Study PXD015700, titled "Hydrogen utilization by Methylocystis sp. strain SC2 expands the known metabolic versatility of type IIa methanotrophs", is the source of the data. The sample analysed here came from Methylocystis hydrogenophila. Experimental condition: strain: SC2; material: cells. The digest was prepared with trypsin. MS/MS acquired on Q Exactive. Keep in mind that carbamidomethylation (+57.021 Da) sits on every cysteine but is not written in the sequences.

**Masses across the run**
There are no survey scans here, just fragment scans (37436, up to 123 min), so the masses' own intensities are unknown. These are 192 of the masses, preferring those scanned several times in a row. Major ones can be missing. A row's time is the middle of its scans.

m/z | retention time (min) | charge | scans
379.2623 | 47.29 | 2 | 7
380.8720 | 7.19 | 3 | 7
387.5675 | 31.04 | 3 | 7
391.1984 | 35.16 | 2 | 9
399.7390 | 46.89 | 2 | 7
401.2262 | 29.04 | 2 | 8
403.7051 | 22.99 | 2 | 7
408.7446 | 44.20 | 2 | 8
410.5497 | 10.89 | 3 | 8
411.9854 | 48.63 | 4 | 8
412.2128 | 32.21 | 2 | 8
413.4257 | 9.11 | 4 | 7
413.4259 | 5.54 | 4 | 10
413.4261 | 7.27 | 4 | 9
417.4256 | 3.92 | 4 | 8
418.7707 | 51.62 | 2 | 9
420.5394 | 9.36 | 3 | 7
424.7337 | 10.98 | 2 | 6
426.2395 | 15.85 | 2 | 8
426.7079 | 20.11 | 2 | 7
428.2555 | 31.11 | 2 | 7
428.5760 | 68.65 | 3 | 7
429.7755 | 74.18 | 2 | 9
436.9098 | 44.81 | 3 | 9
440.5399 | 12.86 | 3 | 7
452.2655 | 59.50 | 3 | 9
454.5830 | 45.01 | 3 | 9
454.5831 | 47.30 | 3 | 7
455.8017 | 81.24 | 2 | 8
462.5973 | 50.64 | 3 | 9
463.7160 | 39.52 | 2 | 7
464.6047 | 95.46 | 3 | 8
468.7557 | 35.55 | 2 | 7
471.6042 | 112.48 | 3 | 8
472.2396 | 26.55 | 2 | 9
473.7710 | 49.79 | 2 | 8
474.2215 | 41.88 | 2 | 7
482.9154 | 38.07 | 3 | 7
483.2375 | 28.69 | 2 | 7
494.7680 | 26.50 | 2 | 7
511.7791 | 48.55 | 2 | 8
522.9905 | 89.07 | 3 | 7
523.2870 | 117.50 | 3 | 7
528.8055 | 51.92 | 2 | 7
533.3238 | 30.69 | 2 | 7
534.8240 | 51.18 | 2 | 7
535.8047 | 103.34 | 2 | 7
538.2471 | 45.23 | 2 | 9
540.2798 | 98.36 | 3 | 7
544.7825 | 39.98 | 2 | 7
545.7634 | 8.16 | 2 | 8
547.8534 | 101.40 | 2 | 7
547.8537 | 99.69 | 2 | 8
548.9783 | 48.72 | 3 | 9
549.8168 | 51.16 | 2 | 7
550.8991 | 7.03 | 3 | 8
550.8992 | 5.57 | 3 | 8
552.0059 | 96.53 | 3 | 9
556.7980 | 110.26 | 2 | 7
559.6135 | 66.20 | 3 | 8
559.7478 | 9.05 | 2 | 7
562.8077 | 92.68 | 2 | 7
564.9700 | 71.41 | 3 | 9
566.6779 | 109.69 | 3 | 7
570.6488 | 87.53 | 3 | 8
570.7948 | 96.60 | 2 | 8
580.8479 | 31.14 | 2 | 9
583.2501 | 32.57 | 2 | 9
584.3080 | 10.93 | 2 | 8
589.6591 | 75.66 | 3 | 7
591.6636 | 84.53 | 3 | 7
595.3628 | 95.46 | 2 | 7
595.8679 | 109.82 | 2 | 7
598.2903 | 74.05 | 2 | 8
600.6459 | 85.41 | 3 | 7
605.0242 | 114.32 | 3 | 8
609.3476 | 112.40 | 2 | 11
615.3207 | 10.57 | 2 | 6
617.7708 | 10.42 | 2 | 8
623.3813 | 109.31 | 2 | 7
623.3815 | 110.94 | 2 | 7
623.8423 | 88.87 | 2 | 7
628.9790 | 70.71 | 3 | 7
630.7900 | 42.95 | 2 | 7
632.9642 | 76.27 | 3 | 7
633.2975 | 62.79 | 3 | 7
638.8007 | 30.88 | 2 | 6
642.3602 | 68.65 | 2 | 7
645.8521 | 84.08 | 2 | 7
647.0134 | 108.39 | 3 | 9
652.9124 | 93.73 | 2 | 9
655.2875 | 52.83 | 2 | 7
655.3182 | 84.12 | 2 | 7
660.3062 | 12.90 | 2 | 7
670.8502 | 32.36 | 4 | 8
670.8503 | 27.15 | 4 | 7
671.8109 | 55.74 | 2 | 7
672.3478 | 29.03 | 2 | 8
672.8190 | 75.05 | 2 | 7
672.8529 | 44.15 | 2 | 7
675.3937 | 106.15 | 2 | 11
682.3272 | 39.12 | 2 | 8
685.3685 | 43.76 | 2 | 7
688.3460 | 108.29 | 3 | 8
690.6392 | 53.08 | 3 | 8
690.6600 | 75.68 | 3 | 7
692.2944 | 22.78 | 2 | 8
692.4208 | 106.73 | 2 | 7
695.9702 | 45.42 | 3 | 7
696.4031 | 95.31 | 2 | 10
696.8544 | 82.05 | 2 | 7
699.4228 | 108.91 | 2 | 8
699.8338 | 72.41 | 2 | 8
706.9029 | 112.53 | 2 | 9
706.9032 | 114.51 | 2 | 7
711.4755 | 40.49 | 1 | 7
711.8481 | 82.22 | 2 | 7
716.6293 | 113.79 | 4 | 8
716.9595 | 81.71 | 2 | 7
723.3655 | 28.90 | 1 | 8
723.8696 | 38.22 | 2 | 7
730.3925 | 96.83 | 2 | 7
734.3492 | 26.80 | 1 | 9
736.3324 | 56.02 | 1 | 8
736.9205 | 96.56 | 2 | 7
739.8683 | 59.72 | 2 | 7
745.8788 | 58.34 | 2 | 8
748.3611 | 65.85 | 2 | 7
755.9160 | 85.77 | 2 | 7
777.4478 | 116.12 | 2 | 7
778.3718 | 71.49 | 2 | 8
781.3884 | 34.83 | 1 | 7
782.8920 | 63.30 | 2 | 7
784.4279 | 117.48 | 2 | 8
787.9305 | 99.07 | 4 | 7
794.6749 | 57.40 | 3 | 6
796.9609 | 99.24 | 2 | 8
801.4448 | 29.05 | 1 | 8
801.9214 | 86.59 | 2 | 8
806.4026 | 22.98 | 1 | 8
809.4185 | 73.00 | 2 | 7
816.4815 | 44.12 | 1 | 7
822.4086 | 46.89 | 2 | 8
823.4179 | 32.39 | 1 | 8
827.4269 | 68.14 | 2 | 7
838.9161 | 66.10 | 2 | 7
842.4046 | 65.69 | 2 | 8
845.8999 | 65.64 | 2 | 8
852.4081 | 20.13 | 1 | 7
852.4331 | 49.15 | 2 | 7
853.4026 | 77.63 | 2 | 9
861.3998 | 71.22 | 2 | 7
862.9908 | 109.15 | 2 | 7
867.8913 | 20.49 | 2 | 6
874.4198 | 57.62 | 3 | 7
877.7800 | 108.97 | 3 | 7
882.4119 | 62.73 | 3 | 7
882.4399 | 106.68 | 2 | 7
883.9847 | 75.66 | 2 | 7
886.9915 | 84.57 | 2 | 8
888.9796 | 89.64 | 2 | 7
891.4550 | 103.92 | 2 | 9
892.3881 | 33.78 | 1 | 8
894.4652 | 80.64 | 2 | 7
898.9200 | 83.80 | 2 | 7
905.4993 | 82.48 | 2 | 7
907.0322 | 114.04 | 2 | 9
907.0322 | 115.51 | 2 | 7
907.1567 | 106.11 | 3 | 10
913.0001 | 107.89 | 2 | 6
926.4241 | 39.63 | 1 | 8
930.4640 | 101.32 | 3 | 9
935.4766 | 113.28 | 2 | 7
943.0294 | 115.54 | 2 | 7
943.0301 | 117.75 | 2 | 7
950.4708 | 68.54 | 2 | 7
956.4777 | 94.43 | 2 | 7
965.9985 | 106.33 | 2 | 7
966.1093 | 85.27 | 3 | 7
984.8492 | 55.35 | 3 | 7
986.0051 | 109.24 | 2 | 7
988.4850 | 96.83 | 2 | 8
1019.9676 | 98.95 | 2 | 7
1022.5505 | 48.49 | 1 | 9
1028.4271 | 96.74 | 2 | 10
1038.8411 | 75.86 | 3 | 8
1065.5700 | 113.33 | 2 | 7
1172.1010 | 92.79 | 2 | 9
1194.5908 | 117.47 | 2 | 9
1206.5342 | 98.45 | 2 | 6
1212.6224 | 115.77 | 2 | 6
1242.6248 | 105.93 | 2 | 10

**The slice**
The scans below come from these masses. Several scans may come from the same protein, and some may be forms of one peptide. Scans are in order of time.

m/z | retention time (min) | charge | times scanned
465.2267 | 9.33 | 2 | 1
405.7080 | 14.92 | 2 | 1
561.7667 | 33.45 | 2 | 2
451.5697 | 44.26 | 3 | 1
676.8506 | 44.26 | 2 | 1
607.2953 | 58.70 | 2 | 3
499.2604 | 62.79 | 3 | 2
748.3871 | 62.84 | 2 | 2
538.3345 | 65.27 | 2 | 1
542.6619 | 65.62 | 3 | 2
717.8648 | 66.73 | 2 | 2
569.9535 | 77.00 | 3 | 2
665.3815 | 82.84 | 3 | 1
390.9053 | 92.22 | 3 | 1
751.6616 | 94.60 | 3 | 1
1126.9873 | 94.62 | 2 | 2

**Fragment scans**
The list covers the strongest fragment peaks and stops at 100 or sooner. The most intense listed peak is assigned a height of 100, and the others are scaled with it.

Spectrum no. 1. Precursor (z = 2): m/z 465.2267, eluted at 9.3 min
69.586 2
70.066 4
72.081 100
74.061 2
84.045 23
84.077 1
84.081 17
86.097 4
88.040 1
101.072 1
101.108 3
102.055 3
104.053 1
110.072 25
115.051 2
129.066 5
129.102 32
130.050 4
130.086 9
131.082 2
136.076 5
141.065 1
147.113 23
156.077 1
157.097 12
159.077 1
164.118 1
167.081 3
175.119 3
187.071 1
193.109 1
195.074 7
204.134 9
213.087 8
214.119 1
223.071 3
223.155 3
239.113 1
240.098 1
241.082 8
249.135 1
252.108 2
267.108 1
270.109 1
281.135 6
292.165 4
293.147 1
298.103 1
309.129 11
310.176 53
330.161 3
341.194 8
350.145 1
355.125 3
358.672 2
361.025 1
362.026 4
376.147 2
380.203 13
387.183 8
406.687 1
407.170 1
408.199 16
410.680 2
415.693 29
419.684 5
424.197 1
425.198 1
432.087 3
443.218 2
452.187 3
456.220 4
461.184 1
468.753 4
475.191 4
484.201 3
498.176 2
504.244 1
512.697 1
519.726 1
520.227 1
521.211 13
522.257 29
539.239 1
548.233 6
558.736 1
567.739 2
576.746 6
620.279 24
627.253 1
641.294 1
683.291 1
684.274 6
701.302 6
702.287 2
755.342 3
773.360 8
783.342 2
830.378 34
Proposed sequence: VGGGHPDYK
Est. probability: 99%
Peak identities: y1+ at 147.113 | y2+ at 310.176 | y4+ at 522.257 | y5++ at 330.161 | y6++ at 358.672 | y7+ at 773.360 | y7++ at 387.183 | y8+ at 830.378 | y8++ at 415.693 | b2+ at 157.097 | b3+ at 214.119 | b5+ at 408.199 | b7+ at 620.279 | b8+ at 783.342 | y1-NH3+ at 130.086 | y2-H2O+ at 292.165 | y2-NH3+ at 293.147 | y4-H2O+ at 504.244 | y7-H2O+ at 755.342 | y8-H2O++ at 406.687 | a2+ at 129.102 | a5+ at 380.203 | precursor-H2O++ at 456.220 | int. GG at 115.051 | int. PD at 213.087 | int. GGH at 252.108 | int. GGGH at 309.129 | int. HPD at 350.145 | int. PDY at 376.147 | int. GHPD at 407.170 | immonium P at 70.066 | immonium V at 72.081 | immonium K-NH3 at 84.081 | immonium D at 88.040 | immonium K at 101.108 | immonium H at 110.072 | immonium Y at 136.076

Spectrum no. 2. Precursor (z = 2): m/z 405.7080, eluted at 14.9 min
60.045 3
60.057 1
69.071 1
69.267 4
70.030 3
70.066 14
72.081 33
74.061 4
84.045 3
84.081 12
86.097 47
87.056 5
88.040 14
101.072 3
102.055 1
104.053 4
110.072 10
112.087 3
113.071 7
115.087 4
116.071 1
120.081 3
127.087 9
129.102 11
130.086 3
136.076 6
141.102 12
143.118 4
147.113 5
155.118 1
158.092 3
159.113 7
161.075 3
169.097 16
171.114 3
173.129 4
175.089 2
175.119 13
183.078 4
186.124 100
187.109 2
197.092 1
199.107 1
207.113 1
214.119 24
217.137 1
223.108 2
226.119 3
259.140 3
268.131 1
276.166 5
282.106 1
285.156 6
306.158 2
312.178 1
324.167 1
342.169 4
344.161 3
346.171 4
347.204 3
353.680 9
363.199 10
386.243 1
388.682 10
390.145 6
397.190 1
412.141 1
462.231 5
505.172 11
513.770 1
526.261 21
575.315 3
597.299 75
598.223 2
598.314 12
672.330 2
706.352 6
Proposed sequence: NVAYSTR
Est. probability: 98%
Peak identities: y1+ at 175.119 | y2+ at 276.166 | y3+ at 363.199 | y4+ at 526.261 | y5+ at 597.299 | b2+ at 214.119 | b3+ at 285.156 | y1-NH3+ at 158.092 | y2-NH3+ at 259.140 | y3-NH3+ at 346.171 | b2-NH3+ at 197.092 | b3-NH3+ at 268.131 | a1+ at 87.056 | a2+ at 186.124 | int. VA-CO at 143.118 | int. VA at 171.114 | immonium S at 60.045 | immonium V at 72.081 | immonium T at 74.061 | immonium R-NH3 at 112.087 | immonium Y at 136.076

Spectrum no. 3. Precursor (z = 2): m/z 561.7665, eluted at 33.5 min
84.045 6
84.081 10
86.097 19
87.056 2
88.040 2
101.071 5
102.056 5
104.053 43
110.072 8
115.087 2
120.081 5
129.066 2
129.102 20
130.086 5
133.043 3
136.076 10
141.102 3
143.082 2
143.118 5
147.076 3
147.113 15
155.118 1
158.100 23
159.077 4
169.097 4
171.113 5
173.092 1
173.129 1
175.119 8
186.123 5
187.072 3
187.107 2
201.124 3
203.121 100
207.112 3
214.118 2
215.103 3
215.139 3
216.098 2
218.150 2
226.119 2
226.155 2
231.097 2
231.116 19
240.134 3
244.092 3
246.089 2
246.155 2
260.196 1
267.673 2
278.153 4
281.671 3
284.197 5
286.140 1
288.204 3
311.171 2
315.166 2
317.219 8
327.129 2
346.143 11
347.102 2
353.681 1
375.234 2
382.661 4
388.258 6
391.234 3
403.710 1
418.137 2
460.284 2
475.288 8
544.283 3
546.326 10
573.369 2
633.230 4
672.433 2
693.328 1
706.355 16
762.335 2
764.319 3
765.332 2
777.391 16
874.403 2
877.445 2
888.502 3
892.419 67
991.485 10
Proposed sequence: MVDACASAGIK
Est. probability: 99%
Peak identities: y1+ at 147.113 | y2+ at 260.196 | y3+ at 317.219 | y4+ at 388.258 | y5+ at 475.288 | y6+ at 546.326 | y7+ at 706.355 | y7++ at 353.681 | y8+ at 777.391 | y9+ at 892.419 | y10+ at 991.485 | b2+ at 231.116 | b3+ at 346.143 | y1-H2O+ at 129.102 | y1-NH3+ at 130.086 | y9-H2O+ at 874.403 | a2+ at 203.121 | int. AG-CO at 101.071 | int. AG at 129.066 | int. GI-CO at 143.118 | int. AS at 159.077 | int. GI at 171.113 | int. DA at 187.072 | int. VD-CO at 187.107 | int. VD at 215.103 | int. SAG at 216.098 | int. VDA at 286.140 | int. DAC at 347.102 | int. DACA at 418.137 | immonium K-NH3 at 84.081 | immonium L/I at 86.097 | immonium D at 88.040 | immonium M at 104.053 | immonium C(cam) at 133.043

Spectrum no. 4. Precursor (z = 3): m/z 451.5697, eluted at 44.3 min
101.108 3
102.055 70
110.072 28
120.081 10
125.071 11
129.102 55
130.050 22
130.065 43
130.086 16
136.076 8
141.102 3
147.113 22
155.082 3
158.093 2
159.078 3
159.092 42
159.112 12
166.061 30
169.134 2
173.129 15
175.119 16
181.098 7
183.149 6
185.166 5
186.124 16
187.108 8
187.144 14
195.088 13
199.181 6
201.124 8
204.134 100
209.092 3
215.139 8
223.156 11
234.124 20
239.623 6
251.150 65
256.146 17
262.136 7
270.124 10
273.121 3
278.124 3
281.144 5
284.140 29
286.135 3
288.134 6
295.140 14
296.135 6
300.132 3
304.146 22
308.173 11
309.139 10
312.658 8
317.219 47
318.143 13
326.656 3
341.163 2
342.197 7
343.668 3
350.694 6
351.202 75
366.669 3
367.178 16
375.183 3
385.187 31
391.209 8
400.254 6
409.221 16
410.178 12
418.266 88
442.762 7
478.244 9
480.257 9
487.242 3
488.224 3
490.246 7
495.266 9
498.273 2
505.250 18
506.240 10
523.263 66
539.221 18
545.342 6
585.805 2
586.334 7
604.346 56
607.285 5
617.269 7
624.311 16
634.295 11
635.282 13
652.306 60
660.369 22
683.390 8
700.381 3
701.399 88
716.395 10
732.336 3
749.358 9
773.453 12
Proposed sequence: IHGTNEPWTIGK
Est. probability: 99%
Peak identities: y1+ at 147.113 | y2+ at 204.134 | y3+ at 317.219 | y3++ at 159.112 | y4+ at 418.266 | y5+ at 604.346 | y6+ at 701.399 | y6++ at 351.202 | b2+ at 251.150 | b3+ at 308.173 | b4+ at 409.221 | b5+ at 523.263 | b5++ at 262.136 | b6+ at 652.306 | b6++ at 326.656 | b7+ at 749.358 | b7++ at 375.183 | y1-H2O+ at 129.102 | y1-NH3+ at 130.086 | y2-H2O+ at 186.124 | y2-NH3+ at 187.108 | y4-H2O+ at 400.254 | y4-NH3++ at 201.124 | y5-H2O+ at 586.334 | y6-H2O+ at 683.390 | y6-H2O++ at 342.197 | b4-H2O+ at 391.209 | b5-H2O+ at 505.250 | b5-NH3+ at 506.240 | b6-H2O+ at 634.295 | b6-NH3+ at 635.282 | b6-NH3++ at 318.143 | b7-NH3+ at 732.336 | b7-NH3++ at 366.669 | a2+ at 223.156 | a5+ at 495.266 | a6+ at 624.311 | int. GT at 159.078 | int. TI-CO at 187.144 | int. HG at 195.088 | int. TI at 215.139 | int. PW-CO at 256.146 | int. WT-H2O at 270.124 | int. GTN at 273.121 | int. HGT-H2O at 278.124 | int. PW at 284.140 | int. WT at 288.134 | int. HGT at 296.135 | int. PWT-H2O at 367.178 | int. PWT at 385.187 | int. HGTN at 410.178 | int. PWTI at 498.273 | immonium K at 101.108 | immonium E at 102.055 | immonium H at 110.072 | immonium W at 159.092

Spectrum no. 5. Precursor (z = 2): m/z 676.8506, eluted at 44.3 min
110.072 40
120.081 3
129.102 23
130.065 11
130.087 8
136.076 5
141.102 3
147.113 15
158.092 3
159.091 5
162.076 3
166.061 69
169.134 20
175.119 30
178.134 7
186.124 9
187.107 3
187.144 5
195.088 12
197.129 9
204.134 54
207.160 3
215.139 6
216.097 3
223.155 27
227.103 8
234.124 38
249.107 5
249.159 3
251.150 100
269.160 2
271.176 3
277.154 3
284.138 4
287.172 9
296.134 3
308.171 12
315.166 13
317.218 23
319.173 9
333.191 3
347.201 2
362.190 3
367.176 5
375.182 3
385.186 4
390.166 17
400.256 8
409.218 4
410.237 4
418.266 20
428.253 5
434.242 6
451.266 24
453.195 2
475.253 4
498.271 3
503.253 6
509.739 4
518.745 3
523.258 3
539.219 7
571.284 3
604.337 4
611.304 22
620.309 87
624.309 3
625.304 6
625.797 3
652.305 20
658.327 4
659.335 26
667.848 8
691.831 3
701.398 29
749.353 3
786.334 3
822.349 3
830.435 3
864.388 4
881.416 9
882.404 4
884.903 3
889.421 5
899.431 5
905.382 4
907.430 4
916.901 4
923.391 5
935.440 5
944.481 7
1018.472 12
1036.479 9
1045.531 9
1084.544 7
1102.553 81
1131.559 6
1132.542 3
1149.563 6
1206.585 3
Same neutral mass as scan 4, in a different charge state and at about the same time. Recurring here: scan 4's b6+, b7+, b7++, y1+, y2+, y3+, y4+ and y6+.
Proposed sequence: IHGTNEPWTIGK
Est. probability: 99%
Peak identities: y1+ at 147.113 | y2+ at 204.134 | y3+ at 317.218 | y4+ at 418.266 | y6+ at 701.398 | y7+ at 830.435 | y8+ at 944.481 | y9+ at 1045.531 | y10+ at 1102.553 | y11++ at 620.309 | b2+ at 251.150 | b3+ at 308.171 | b4+ at 409.218 | b5+ at 523.258 | b6+ at 652.305 | b7+ at 749.353 | b7++ at 375.182 | b8+ at 935.440 | b9+ at 1036.479 | b9++ at 518.745 | b10+ at 1149.563 | b11+ at 1206.585 | y1-H2O+ at 129.102 | y1-NH3+ at 130.087 | y2-H2O+ at 186.124 | y2-NH3+ at 187.107 | y4-H2O+ at 400.256 | y10-H2O+ at 1084.544 | y11-H2O++ at 611.304 | b9-H2O+ at 1018.472 | b9-H2O++ at 509.739 | b10-H2O+ at 1131.559 | b10-NH3+ at 1132.542 | a2+ at 223.155 | a6+ at 624.309 | precursor-H2O++ at 667.848 | int. TI-CO at 187.144 | int. HG at 195.088 | int. TI-H2O at 197.129 | int. TI at 215.139 | int. TN at 216.097 | int. EP at 227.103 | int. PW at 284.138 | int. HGT at 296.134 | int. PWT-H2O at 367.176 | int. PWT at 385.186 | int. PWTI at 498.271 | immonium H at 110.072 | immonium W at 159.091

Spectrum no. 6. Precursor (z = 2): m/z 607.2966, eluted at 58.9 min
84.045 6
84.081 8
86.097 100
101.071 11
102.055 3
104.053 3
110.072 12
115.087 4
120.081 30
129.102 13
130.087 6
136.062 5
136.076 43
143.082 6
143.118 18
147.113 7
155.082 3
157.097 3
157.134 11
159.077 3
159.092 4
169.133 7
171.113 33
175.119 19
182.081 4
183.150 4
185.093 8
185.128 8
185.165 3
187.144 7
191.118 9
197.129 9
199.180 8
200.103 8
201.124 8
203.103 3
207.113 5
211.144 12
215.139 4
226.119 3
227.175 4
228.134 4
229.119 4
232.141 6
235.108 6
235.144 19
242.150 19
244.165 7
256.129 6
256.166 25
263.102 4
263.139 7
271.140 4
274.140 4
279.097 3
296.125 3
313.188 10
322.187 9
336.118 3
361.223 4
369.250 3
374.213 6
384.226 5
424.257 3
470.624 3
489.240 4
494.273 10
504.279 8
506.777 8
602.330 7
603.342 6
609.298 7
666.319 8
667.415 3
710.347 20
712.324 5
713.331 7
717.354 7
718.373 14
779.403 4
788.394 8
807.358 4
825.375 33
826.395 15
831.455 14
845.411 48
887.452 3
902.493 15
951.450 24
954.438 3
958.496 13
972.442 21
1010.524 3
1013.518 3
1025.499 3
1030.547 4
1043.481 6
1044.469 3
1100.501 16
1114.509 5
Proposed sequence: no reliable match

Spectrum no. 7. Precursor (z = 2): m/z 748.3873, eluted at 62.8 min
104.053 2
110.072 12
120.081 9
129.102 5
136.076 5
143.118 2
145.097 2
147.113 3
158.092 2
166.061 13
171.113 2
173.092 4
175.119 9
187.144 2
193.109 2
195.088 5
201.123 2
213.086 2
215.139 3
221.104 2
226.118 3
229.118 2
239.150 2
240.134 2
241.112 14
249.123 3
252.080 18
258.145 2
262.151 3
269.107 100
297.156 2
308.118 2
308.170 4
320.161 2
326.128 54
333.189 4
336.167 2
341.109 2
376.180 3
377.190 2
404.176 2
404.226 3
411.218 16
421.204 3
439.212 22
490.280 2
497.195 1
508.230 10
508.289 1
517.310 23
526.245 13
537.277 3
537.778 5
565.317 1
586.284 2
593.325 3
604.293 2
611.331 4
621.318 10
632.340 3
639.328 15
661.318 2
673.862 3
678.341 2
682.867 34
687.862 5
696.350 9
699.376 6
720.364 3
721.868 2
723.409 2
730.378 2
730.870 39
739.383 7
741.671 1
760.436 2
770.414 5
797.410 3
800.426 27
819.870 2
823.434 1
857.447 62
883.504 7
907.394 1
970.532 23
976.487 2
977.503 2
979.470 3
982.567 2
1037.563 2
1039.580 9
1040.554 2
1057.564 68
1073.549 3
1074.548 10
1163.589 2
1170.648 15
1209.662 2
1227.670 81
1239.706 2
Proposed sequence: MHGISLGPADLAASR
Est. probability: 99%
Peak identities: y1+ at 175.119 | y2+ at 262.151 | y3+ at 333.189 | y4+ at 404.226 | y5+ at 517.310 | y6+ at 632.340 | y8+ at 800.426 | y9+ at 857.447 | y10+ at 970.532 | y11+ at 1057.564 | y12+ at 1170.648 | y13+ at 1227.670 | y14++ at 682.867 | b2+ at 269.107 | b3+ at 326.128 | b4+ at 439.212 | b5+ at 526.245 | b6+ at 639.328 | b7+ at 696.350 | b10+ at 979.470 | b12+ at 1163.589 | y1-NH3+ at 158.092 | y13-H2O+ at 1209.662 | y14-H2O++ at 673.862 | b3-H2O+ at 308.118 | b4-H2O+ at 421.204 | b5-H2O+ at 508.230 | b6-H2O+ at 621.318 | b7-H2O+ at 678.341 | b11-H2O+ at 1074.548 | b11-H2O++ at 537.778 | a2+ at 241.112 | a4+ at 411.218 | a6+ at 611.331 | precursor-H2O++ at 739.383 | int. GI-CO at 143.118 | int. GI at 171.113 | int. HG at 195.088 | int. IS at 201.123 | int. GPA at 226.118 | int. DL at 229.118 | int. GIS-H2O at 240.134 | int. GIS at 258.145 | int. HGI at 308.170 | immonium M at 104.053 | immonium H at 110.072

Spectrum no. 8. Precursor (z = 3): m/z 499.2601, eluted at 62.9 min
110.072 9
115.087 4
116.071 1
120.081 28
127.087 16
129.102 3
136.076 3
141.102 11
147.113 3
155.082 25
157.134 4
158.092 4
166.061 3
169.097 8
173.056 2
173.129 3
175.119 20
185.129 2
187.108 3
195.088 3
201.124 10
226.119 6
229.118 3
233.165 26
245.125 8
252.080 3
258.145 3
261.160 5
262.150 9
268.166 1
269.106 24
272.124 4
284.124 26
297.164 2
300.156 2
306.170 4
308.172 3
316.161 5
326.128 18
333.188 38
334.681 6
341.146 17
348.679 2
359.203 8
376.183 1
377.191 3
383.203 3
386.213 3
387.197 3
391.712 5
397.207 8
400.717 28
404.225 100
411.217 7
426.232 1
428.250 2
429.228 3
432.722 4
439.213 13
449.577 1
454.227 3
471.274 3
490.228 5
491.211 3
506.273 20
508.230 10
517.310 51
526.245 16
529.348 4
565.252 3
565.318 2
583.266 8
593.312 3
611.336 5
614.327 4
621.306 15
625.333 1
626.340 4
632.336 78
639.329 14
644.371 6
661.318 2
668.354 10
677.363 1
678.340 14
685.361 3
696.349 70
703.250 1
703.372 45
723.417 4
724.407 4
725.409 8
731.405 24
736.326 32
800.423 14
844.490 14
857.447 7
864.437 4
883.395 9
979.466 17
The same neutral mass as scan 7, at another charge and at about the same time. Shared peaks include that scan's y1+, y2+, y3+, y4+, y5+, y6+, y8+ and y9+.
Proposed sequence: MHGISLGPADLAASR
Est. probability: 99%
Peak identities: y1+ at 175.119 | y2+ at 262.150 | y3+ at 333.188 | y4+ at 404.225 | y5+ at 517.310 | y6+ at 632.336 | y7+ at 703.372 | y8+ at 800.423 | y8++ at 400.717 | y9+ at 857.447 | y9++ at 429.228 | b2+ at 269.106 | b3+ at 326.128 | b4+ at 439.213 | b5+ at 526.245 | b6+ at 639.329 | b7+ at 696.349 | b7++ at 348.679 | b8++ at 397.207 | b9+ at 864.437 | b9++ at 432.722 | b10+ at 979.466 | y1-NH3+ at 158.092 | y2-NH3+ at 245.125 | y3-NH3+ at 316.161 | y4-H2O+ at 386.213 | y4-NH3+ at 387.197 | y7-H2O+ at 685.361 | y8-H2O++ at 391.712 | b5-H2O+ at 508.230 | b7-H2O+ at 678.340 | a4+ at 411.217 | a6+ at 611.336 | a7+ at 668.354 | int. GP-CO at 127.087 | int. PA-CO at 141.102 | int. GP at 155.082 | int. LA-CO at 157.134 | int. PA at 169.097 | int. IS-CO at 173.129 | int. LA at 185.129 | int. HG at 195.088 | int. IS at 201.124 | int. GPA at 226.119 | int. DL at 229.118 | int. GIS at 258.145 | int. LGP at 268.166 | int. PAD at 284.124 | int. ADL at 300.156 | int. HGI at 308.172 | int. GPAD at 341.146 | immonium H at 110.072

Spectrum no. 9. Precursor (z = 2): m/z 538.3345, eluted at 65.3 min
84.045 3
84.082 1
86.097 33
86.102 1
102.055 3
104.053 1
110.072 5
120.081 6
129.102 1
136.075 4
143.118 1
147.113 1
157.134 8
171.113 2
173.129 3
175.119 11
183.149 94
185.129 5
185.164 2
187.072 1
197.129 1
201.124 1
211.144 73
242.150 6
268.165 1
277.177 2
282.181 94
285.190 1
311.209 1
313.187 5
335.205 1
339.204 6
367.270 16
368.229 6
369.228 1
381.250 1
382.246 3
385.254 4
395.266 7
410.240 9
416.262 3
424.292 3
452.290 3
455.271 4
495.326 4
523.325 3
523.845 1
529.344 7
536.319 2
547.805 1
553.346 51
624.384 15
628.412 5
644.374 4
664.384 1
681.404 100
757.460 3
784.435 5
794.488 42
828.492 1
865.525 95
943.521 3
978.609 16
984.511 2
Proposed sequence: PLAIGAPAPLR
Est. probability: 99%
Peak identities: y1+ at 175.119 | y3+ at 385.254 | y5+ at 553.346 | y5++ at 277.177 | y6+ at 624.384 | y7+ at 681.404 | y8+ at 794.488 | y9+ at 865.525 | y10+ at 978.609 | b2+ at 211.144 | b3+ at 282.181 | b4+ at 395.266 | b5+ at 452.290 | b6+ at 523.325 | y3-NH3+ at 368.229 | y5-NH3+ at 536.319 | y7-NH3+ at 664.384 | a2+ at 183.149 | a4+ at 367.270 | a5+ at 424.292 | a6+ at 495.326 | int. IG-CO at 143.118 | int. LA-CO at 157.134 | int. IG at 171.113 | int. LA at 185.129 | int. AIG at 242.150 | int. AIGA at 313.187 | int. IGAP at 339.204 | immonium L/I at 86.097

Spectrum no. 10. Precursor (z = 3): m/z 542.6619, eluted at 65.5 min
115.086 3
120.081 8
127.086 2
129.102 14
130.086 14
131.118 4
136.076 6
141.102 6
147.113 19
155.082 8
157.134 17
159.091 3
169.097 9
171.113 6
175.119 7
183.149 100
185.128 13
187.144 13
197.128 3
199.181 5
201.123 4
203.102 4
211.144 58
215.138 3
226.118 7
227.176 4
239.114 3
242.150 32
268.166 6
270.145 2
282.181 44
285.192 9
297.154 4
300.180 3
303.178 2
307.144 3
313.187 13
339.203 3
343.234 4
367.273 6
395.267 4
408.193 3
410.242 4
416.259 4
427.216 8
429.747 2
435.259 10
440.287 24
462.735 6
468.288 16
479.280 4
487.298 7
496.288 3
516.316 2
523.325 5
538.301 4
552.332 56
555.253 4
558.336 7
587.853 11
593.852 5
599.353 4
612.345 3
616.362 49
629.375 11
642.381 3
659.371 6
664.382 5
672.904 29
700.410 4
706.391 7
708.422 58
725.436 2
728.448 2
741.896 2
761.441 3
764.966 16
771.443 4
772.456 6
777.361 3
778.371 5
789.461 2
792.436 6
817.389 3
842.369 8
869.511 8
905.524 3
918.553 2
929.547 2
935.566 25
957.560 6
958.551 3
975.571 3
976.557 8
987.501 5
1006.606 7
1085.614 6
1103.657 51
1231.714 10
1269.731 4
Compared with scan 9, the neutral mass is about 550.31 Da heavier. Shared peaks include scan 9's b2+, b3+, b4+ and b6+. Shifted by that mass, divided by the ion's charge: that scan's y1+ to 725.436 (y6+ here), y3+ to 935.566 (y8+ here), y5+ to 1103.657 (y10+ here), y5++ to 552.332 (y10++ here), y7+ to 1231.714 (y12+ here).
Proposed sequence: PLAIGAPAPLREPPVK
Est. probability: 99%
Peak identities: y1+ at 147.113 | y3+ at 343.234 | y4+ at 440.287 | y6+ at 725.436 | y8+ at 935.566 | y8++ at 468.288 | y9+ at 1006.606 | y10+ at 1103.657 | y10++ at 552.332 | y11++ at 587.853 | y12+ at 1231.714 | y12++ at 616.362 | y13++ at 672.904 | y14++ at 708.422 | y15++ at 764.966 | b2+ at 211.144 | b3+ at 282.181 | b4+ at 395.267 | b6+ at 523.325 | b12++ at 593.852 | b13++ at 642.381 | y1-H2O+ at 129.102 | y1-NH3+ at 130.086 | a2+ at 183.149 | a4+ at 367.273 | int. AP-CO at 141.102 | int. LA-CO at 157.134 | int. AP at 169.097 | int. IG at 171.113 | int. LA at 185.128 | int. PV at 197.128 | int. GAP at 226.118 | int. AIG at 242.150 | int. GAPA at 297.154 | int. AIGA at 313.187 | int. IGAP at 339.203 | int. PLRE at 496.288 | int. PAPLRE at 664.382

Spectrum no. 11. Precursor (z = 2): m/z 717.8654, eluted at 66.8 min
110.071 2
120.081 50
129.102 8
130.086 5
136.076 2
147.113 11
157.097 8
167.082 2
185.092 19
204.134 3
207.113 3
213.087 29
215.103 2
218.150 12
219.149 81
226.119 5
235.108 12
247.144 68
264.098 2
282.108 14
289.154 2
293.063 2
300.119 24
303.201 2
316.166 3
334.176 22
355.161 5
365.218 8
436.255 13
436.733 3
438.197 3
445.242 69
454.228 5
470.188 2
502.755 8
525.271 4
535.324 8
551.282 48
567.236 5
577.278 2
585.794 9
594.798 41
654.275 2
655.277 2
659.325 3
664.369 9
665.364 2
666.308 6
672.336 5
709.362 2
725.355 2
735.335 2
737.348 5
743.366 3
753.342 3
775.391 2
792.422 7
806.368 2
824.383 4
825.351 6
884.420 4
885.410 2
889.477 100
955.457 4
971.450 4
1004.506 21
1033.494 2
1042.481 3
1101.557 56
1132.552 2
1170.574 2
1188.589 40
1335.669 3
Proposed sequence: VFSPDPQEVAFAK
Est. probability: 99%
Peak identities: y1+ at 147.113 | y2+ at 218.150 | y3+ at 365.218 | y4+ at 436.255 | y5+ at 535.324 | y6+ at 664.369 | y7+ at 792.422 | y8+ at 889.477 | y8++ at 445.242 | y9+ at 1004.506 | y9++ at 502.755 | y10+ at 1101.557 | y10++ at 551.282 | y11+ at 1188.589 | y11++ at 594.798 | y12+ at 1335.669 | b2+ at 247.144 | b3+ at 334.176 | y1-H2O+ at 129.102 | y1-NH3+ at 130.086 | y7-NH3+ at 775.391 | y8-NH3++ at 436.733 | y11-H2O+ at 1170.574 | y11-H2O++ at 585.794 | y12-H2O++ at 659.325 | b3-H2O+ at 316.166 | a2+ at 219.149 | int. SP-CO at 157.097 | int. SP-H2O at 167.082 | int. SP at 185.092 | int. FS-CO at 207.113 | int. PD at 213.087 | int. PQ at 226.119 | int. FS at 235.108 | int. SPD-H2O at 282.108 | int. SPD at 300.119 | int. PQE at 355.161 | int. PDPQ at 438.197 | int. PQEV at 454.228 | int. DPQE at 470.188 | int. PDPQEV at 666.308 | int. PQEVAF at 672.336 | immonium F at 120.081

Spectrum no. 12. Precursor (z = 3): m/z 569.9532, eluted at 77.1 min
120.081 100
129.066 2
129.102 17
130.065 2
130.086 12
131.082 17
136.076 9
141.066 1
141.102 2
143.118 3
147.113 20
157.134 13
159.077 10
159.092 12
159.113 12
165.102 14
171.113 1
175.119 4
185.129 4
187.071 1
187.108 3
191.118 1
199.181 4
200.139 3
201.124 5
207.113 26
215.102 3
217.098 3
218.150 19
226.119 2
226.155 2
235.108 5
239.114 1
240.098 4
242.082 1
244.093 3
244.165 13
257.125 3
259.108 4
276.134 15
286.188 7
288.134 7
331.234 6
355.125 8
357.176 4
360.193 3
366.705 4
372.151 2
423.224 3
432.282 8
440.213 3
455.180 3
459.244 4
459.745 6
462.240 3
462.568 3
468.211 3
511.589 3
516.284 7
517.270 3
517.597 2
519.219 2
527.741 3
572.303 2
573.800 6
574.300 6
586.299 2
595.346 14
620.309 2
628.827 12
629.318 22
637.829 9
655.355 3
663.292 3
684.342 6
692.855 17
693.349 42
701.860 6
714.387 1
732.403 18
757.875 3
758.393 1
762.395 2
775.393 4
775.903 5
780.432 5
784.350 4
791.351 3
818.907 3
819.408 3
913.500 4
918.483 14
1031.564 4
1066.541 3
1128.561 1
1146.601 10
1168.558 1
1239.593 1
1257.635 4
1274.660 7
Proposed sequence: ASFQQDLWHYTIAK
Est. probability: 99%
Peak identities: y1+ at 147.113 | y2+ at 218.150 | y3+ at 331.234 | y4+ at 432.282 | y5+ at 595.346 | y6+ at 732.403 | y6++ at 366.705 | y7+ at 918.483 | y7++ at 459.745 | y8+ at 1031.564 | y8++ at 516.284 | y9+ at 1146.601 | y9++ at 573.800 | y10+ at 1274.660 | y10++ at 637.829 | y11++ at 701.860 | y12++ at 775.393 | y13++ at 818.907 | b2+ at 159.077 | y1-H2O+ at 129.102 | y1-NH3+ at 130.086 | y2-H2O+ at 200.139 | y2-NH3+ at 201.124 | y6-H2O+ at 714.387 | y10-NH3+ at 1257.635 | y10-H2O++ at 628.827 | y10-NH3++ at 629.318 | y11-H2O++ at 692.855 | y11-NH3++ at 693.349 | b2-H2O+ at 141.066 | b3-H2O+ at 288.134 | a2+ at 131.082 | int. IA-CO at 157.134 | int. IA at 185.129 | int. SF-CO at 207.113 | int. SF-H2O at 217.098 | int. SF at 235.108 | int. QD at 244.093 | int. QQ at 257.125 | int. FQ at 276.134 | int. QDL at 357.176 | int. QQD at 372.151 | int. FQQD at 519.219 | immonium F at 120.081 | immonium Y at 136.076 | immonium W at 159.092 | y9++ isotope at 574.300 | y13++ isotope at 819.408

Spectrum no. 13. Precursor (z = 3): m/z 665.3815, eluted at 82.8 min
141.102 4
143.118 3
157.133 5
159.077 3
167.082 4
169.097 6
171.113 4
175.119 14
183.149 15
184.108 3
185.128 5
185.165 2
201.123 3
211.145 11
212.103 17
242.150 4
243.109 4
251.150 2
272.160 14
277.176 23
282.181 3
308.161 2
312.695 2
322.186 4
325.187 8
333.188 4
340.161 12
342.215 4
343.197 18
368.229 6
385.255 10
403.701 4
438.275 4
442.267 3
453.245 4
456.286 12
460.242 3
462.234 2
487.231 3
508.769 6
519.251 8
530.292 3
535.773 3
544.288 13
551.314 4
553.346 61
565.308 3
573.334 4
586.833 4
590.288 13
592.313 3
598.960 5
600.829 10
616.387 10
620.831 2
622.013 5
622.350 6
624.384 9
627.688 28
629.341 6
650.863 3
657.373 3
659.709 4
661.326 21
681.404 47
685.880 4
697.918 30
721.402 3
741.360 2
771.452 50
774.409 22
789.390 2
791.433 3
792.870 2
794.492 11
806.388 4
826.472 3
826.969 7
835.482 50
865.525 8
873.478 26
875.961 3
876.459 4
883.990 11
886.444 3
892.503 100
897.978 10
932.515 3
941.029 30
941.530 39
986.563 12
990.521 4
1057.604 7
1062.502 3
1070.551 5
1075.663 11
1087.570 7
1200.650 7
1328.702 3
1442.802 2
Compared with scan 9, this peptide measures about 918.47 Da heavier. Recurring here: scan 9's y1+, y3+, y5+, y5++, y6+, y7+, y8+ and y9+. Shifted by that mass: that scan's b3+ to 1200.650 (b10+ here).
Proposed sequence: LPNQFYRPLAIGAPAPLR
Est. probability: 99%
Peak identities: y1+ at 175.119 | y3+ at 385.255 | y5+ at 553.346 | y5++ at 277.176 | y6+ at 624.384 | y6++ at 312.695 | y7+ at 681.404 | y8+ at 794.492 | y9+ at 865.525 | y11+ at 1075.663 | y12++ at 616.387 | y13++ at 697.918 | y14++ at 771.452 | y15++ at 835.482 | y16++ at 892.503 | y17++ at 941.029 | y17+++ at 627.688 | b2+ at 211.145 | b3+ at 325.187 | b4+ at 453.245 | b7++ at 460.242 | b8++ at 508.769 | b9++ at 565.308 | b10+ at 1200.650 | b10++ at 600.829 | b11++ at 657.373 | b12++ at 685.880 | b13++ at 721.402 | y3-NH3+ at 368.229 | y15-NH3++ at 826.969 | y16-NH3++ at 883.990 | y17-NH3++ at 932.515 | b3-NH3+ at 308.161 | b10-NH3++ at 592.313 | a2+ at 183.149 | precursor-NH3+++ at 659.709 | int. AP-CO at 141.102 | int. IG-CO at 143.118 | int. LA-CO at 157.133 | int. AP at 169.097 | int. IG at 171.113 | int. PN-CO at 184.108 | int. LA at 185.128 | int. PN at 212.103 | int. AIG at 242.150 | int. NQ at 243.109 | int. PLA at 282.181 | int. PNQ at 340.161 | int. PNQF at 487.231 | y17++ isotope at 941.530
Probable second peptide in the scan: SALAIVLAAGEGTR/2 at m/z 664.88, with b2+ at 159.077 | b3+ at 272.160 | y3+ at 333.188 | b4+ at 343.197 | y4+ at 462.234 | y5+ at 519.251 | y6+ at 590.288 | y7+ at 661.326 | y8+ at 774.409 | y9+ at 873.478 | y10+ at 986.563 | y11+ at 1057.604

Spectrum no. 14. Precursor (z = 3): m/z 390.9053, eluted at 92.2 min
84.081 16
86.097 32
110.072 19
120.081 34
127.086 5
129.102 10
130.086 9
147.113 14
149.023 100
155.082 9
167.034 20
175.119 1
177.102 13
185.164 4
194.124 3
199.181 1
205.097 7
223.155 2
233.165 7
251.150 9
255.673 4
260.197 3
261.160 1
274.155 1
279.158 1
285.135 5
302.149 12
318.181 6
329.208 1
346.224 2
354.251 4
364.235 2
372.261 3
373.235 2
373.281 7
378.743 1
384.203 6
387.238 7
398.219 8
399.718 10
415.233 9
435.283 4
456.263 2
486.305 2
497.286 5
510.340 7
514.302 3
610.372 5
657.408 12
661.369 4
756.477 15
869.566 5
Proposed sequence: unknown

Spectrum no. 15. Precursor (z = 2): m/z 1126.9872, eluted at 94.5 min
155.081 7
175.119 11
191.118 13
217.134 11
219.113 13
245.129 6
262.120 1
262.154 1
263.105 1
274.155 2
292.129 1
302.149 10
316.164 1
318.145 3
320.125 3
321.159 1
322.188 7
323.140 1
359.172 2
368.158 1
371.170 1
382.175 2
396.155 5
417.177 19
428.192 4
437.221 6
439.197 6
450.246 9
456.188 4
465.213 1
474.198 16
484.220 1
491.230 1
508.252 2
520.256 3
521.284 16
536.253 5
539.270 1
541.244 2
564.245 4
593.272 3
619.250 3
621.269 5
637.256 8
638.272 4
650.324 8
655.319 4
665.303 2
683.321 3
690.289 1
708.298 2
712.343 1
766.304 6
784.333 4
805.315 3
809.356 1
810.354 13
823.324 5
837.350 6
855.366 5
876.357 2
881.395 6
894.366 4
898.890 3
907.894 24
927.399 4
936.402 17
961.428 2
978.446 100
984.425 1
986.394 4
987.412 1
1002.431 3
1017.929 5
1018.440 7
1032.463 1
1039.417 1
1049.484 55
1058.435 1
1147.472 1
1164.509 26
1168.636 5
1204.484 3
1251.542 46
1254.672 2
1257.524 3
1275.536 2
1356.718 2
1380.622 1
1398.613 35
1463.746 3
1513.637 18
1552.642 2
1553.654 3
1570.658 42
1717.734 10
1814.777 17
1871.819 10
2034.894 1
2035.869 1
Proposed sequence: AFYGPFGDFSDAPACEAQFR
Est. probability: 99%
Peak identities: y1+ at 175.119 | y2+ at 322.188 | y3+ at 450.246 | y4+ at 521.284 | y5+ at 650.324 | y6+ at 810.354 | y7+ at 881.395 | y8+ at 978.446 | y9+ at 1049.484 | y10+ at 1164.509 | y11+ at 1251.542 | y12+ at 1398.613 | y13+ at 1513.637 | y14+ at 1570.658 | y15+ at 1717.734 | y16+ at 1814.777 | y16++ at 907.894 | y17+ at 1871.819 | y17++ at 936.402 | y18++ at 1017.929 | b2+ at 219.113 | b3+ at 382.175 | b4+ at 439.197 | b5+ at 536.253 | b6+ at 683.321 | b8+ at 855.366 | b9+ at 1002.431 | b11+ at 1204.484 | b12+ at 1275.536 | y8-NH3+ at 961.428 | y9-NH3+ at 1032.463 | y10-NH3+ at 1147.472 | y14-H2O+ at 1552.642 | y16-H2O++ at 898.890 | y17-H2O++ at 927.399 | b6-H2O+ at 665.303 | b8-H2O+ at 837.350 | b9-H2O+ at 984.425 | b12-H2O+ at 1257.524 | a2+ at 191.118 | a5+ at 508.252 | a6+ at 655.319 | int. GP at 155.081 | int. PF-CO at 217.134 | int. PF at 245.129 | int. DF at 263.105 | int. GPF at 302.149 | int. YGP at 318.145 | int. FGD at 320.125 | int. GPFG at 359.172 | int. FYG at 368.158 | int. PFGD at 417.177 | int. FYGP at 465.213 | int. PFGDF at 564.245 | y14-H2O+ isotope at 1553.654

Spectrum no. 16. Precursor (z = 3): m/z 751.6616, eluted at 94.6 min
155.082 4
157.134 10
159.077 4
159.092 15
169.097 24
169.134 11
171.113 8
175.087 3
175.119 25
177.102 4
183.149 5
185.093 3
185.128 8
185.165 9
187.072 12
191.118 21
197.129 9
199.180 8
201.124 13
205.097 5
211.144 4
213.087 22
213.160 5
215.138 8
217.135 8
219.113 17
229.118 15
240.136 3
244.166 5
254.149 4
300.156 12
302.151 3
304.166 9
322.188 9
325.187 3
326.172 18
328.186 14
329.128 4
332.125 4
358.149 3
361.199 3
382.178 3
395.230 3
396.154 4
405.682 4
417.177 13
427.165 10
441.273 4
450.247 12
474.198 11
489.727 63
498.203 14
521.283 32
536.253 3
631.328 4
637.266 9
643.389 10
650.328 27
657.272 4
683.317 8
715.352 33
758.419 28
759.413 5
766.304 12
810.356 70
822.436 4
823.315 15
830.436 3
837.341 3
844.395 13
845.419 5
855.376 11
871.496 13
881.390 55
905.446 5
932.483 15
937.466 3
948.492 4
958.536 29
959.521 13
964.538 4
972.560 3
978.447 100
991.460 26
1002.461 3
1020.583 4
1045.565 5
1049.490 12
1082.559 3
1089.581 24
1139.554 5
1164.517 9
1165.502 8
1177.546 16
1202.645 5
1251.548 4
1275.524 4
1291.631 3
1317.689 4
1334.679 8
Same neutral mass as scan 15, in a different charge state and at about the same time. The peaks in common include that scan's y4+, y5+, y6+, y7+, y8+, y9+, y10+ and y11+.
Proposed sequence: AFYGPFGDFSDAPACEAQFR
Est. probability: 99%
Peak identities: y1+ at 175.119 | y2+ at 322.188 | y3+ at 450.247 | y4+ at 521.283 | y5+ at 650.328 | y6+ at 810.356 | y6++ at 405.682 | y7+ at 881.390 | y8+ at 978.447 | y8++ at 489.727 | y9+ at 1049.490 | y10+ at 1164.517 | y11+ at 1251.548 | b2+ at 219.113 | b3+ at 382.178 | b5+ at 536.253 | b6+ at 683.317 | b8+ at 855.376 | b12+ at 1275.524 | a2+ at 191.118 | int. GP at 155.082 | int. DA-CO at 159.077 | int. AP at 169.097 | int. FG-CO at 177.102 | int. DA at 187.072 | int. FG at 205.097 | int. APA at 240.136 | int. GPF at 302.151 | int. PAC at 329.128 | int. PFGD at 417.177

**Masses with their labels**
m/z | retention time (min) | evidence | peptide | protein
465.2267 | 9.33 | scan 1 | VGGGHPDYK | CoA ester lyase (A0ABX6EJL8)
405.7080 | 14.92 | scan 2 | NVAYSTR | L,D-transpeptidase (A0ABX6EGU8)
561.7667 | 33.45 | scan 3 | MVDACASAGIK | CoA ester lyase (A0ABX6EJL8)
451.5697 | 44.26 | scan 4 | IHGTNEPWTIGK | L,D-transpeptidase (A0ABX6EGU8)
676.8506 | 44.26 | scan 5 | IHGTNEPWTIGK | L,D-transpeptidase (A0ABX6EGU8)
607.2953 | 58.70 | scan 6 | unknown | -
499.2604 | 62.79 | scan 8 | MHGISLGPADLAASR | CoA ester lyase (A0ABX6EJL8)
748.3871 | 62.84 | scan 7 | MHGISLGPADLAASR | CoA ester lyase (A0ABX6EJL8)
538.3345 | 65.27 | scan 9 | PLAIGAPAPLR | CoA ester lyase (A0ABX6EJL8)
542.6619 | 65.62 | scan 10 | PLAIGAPAPLREPPVK | CoA ester lyase (A0ABX6EJL8)
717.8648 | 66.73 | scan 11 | VFSPDPQEVAFAK | CoA ester lyase (A0ABX6EJL8)
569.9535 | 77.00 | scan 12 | ASFQQDLWHYTIAK | CoA ester lyase (A0ABX6EJL8)
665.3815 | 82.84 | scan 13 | LPNQFYRPLAIGAPAPLR | CoA ester lyase (A0ABX6EJL8)
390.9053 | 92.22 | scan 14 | unknown | -
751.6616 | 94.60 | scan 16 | AFYGPFGDFSDAPACEAQFR | CoA ester lyase (A0ABX6EJL8)
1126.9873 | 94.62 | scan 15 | AFYGPFGDFSDAPACEAQFR | CoA ester lyase (A0ABX6EJL8)

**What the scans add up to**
- Scans 1, 3, 7, 8, 9, 10, 11, 12, 13, 15 and 16: 9 peptides of CoA ester lyase (F7D13_08885, A0ABX6EJL8, Methylocystis rosea). These scans cover residues 3-25, 174-188, 195-203, 216-260 and 284-296 of its 347 residues.
- Scans 2, 4 and 5: 2 peptides of L,D-transpeptidase (F7D13_08155, A0ABX6EGU8, Methylocystis rosea). These scans cover residues 90-96 and 201-212 of its 249 residues.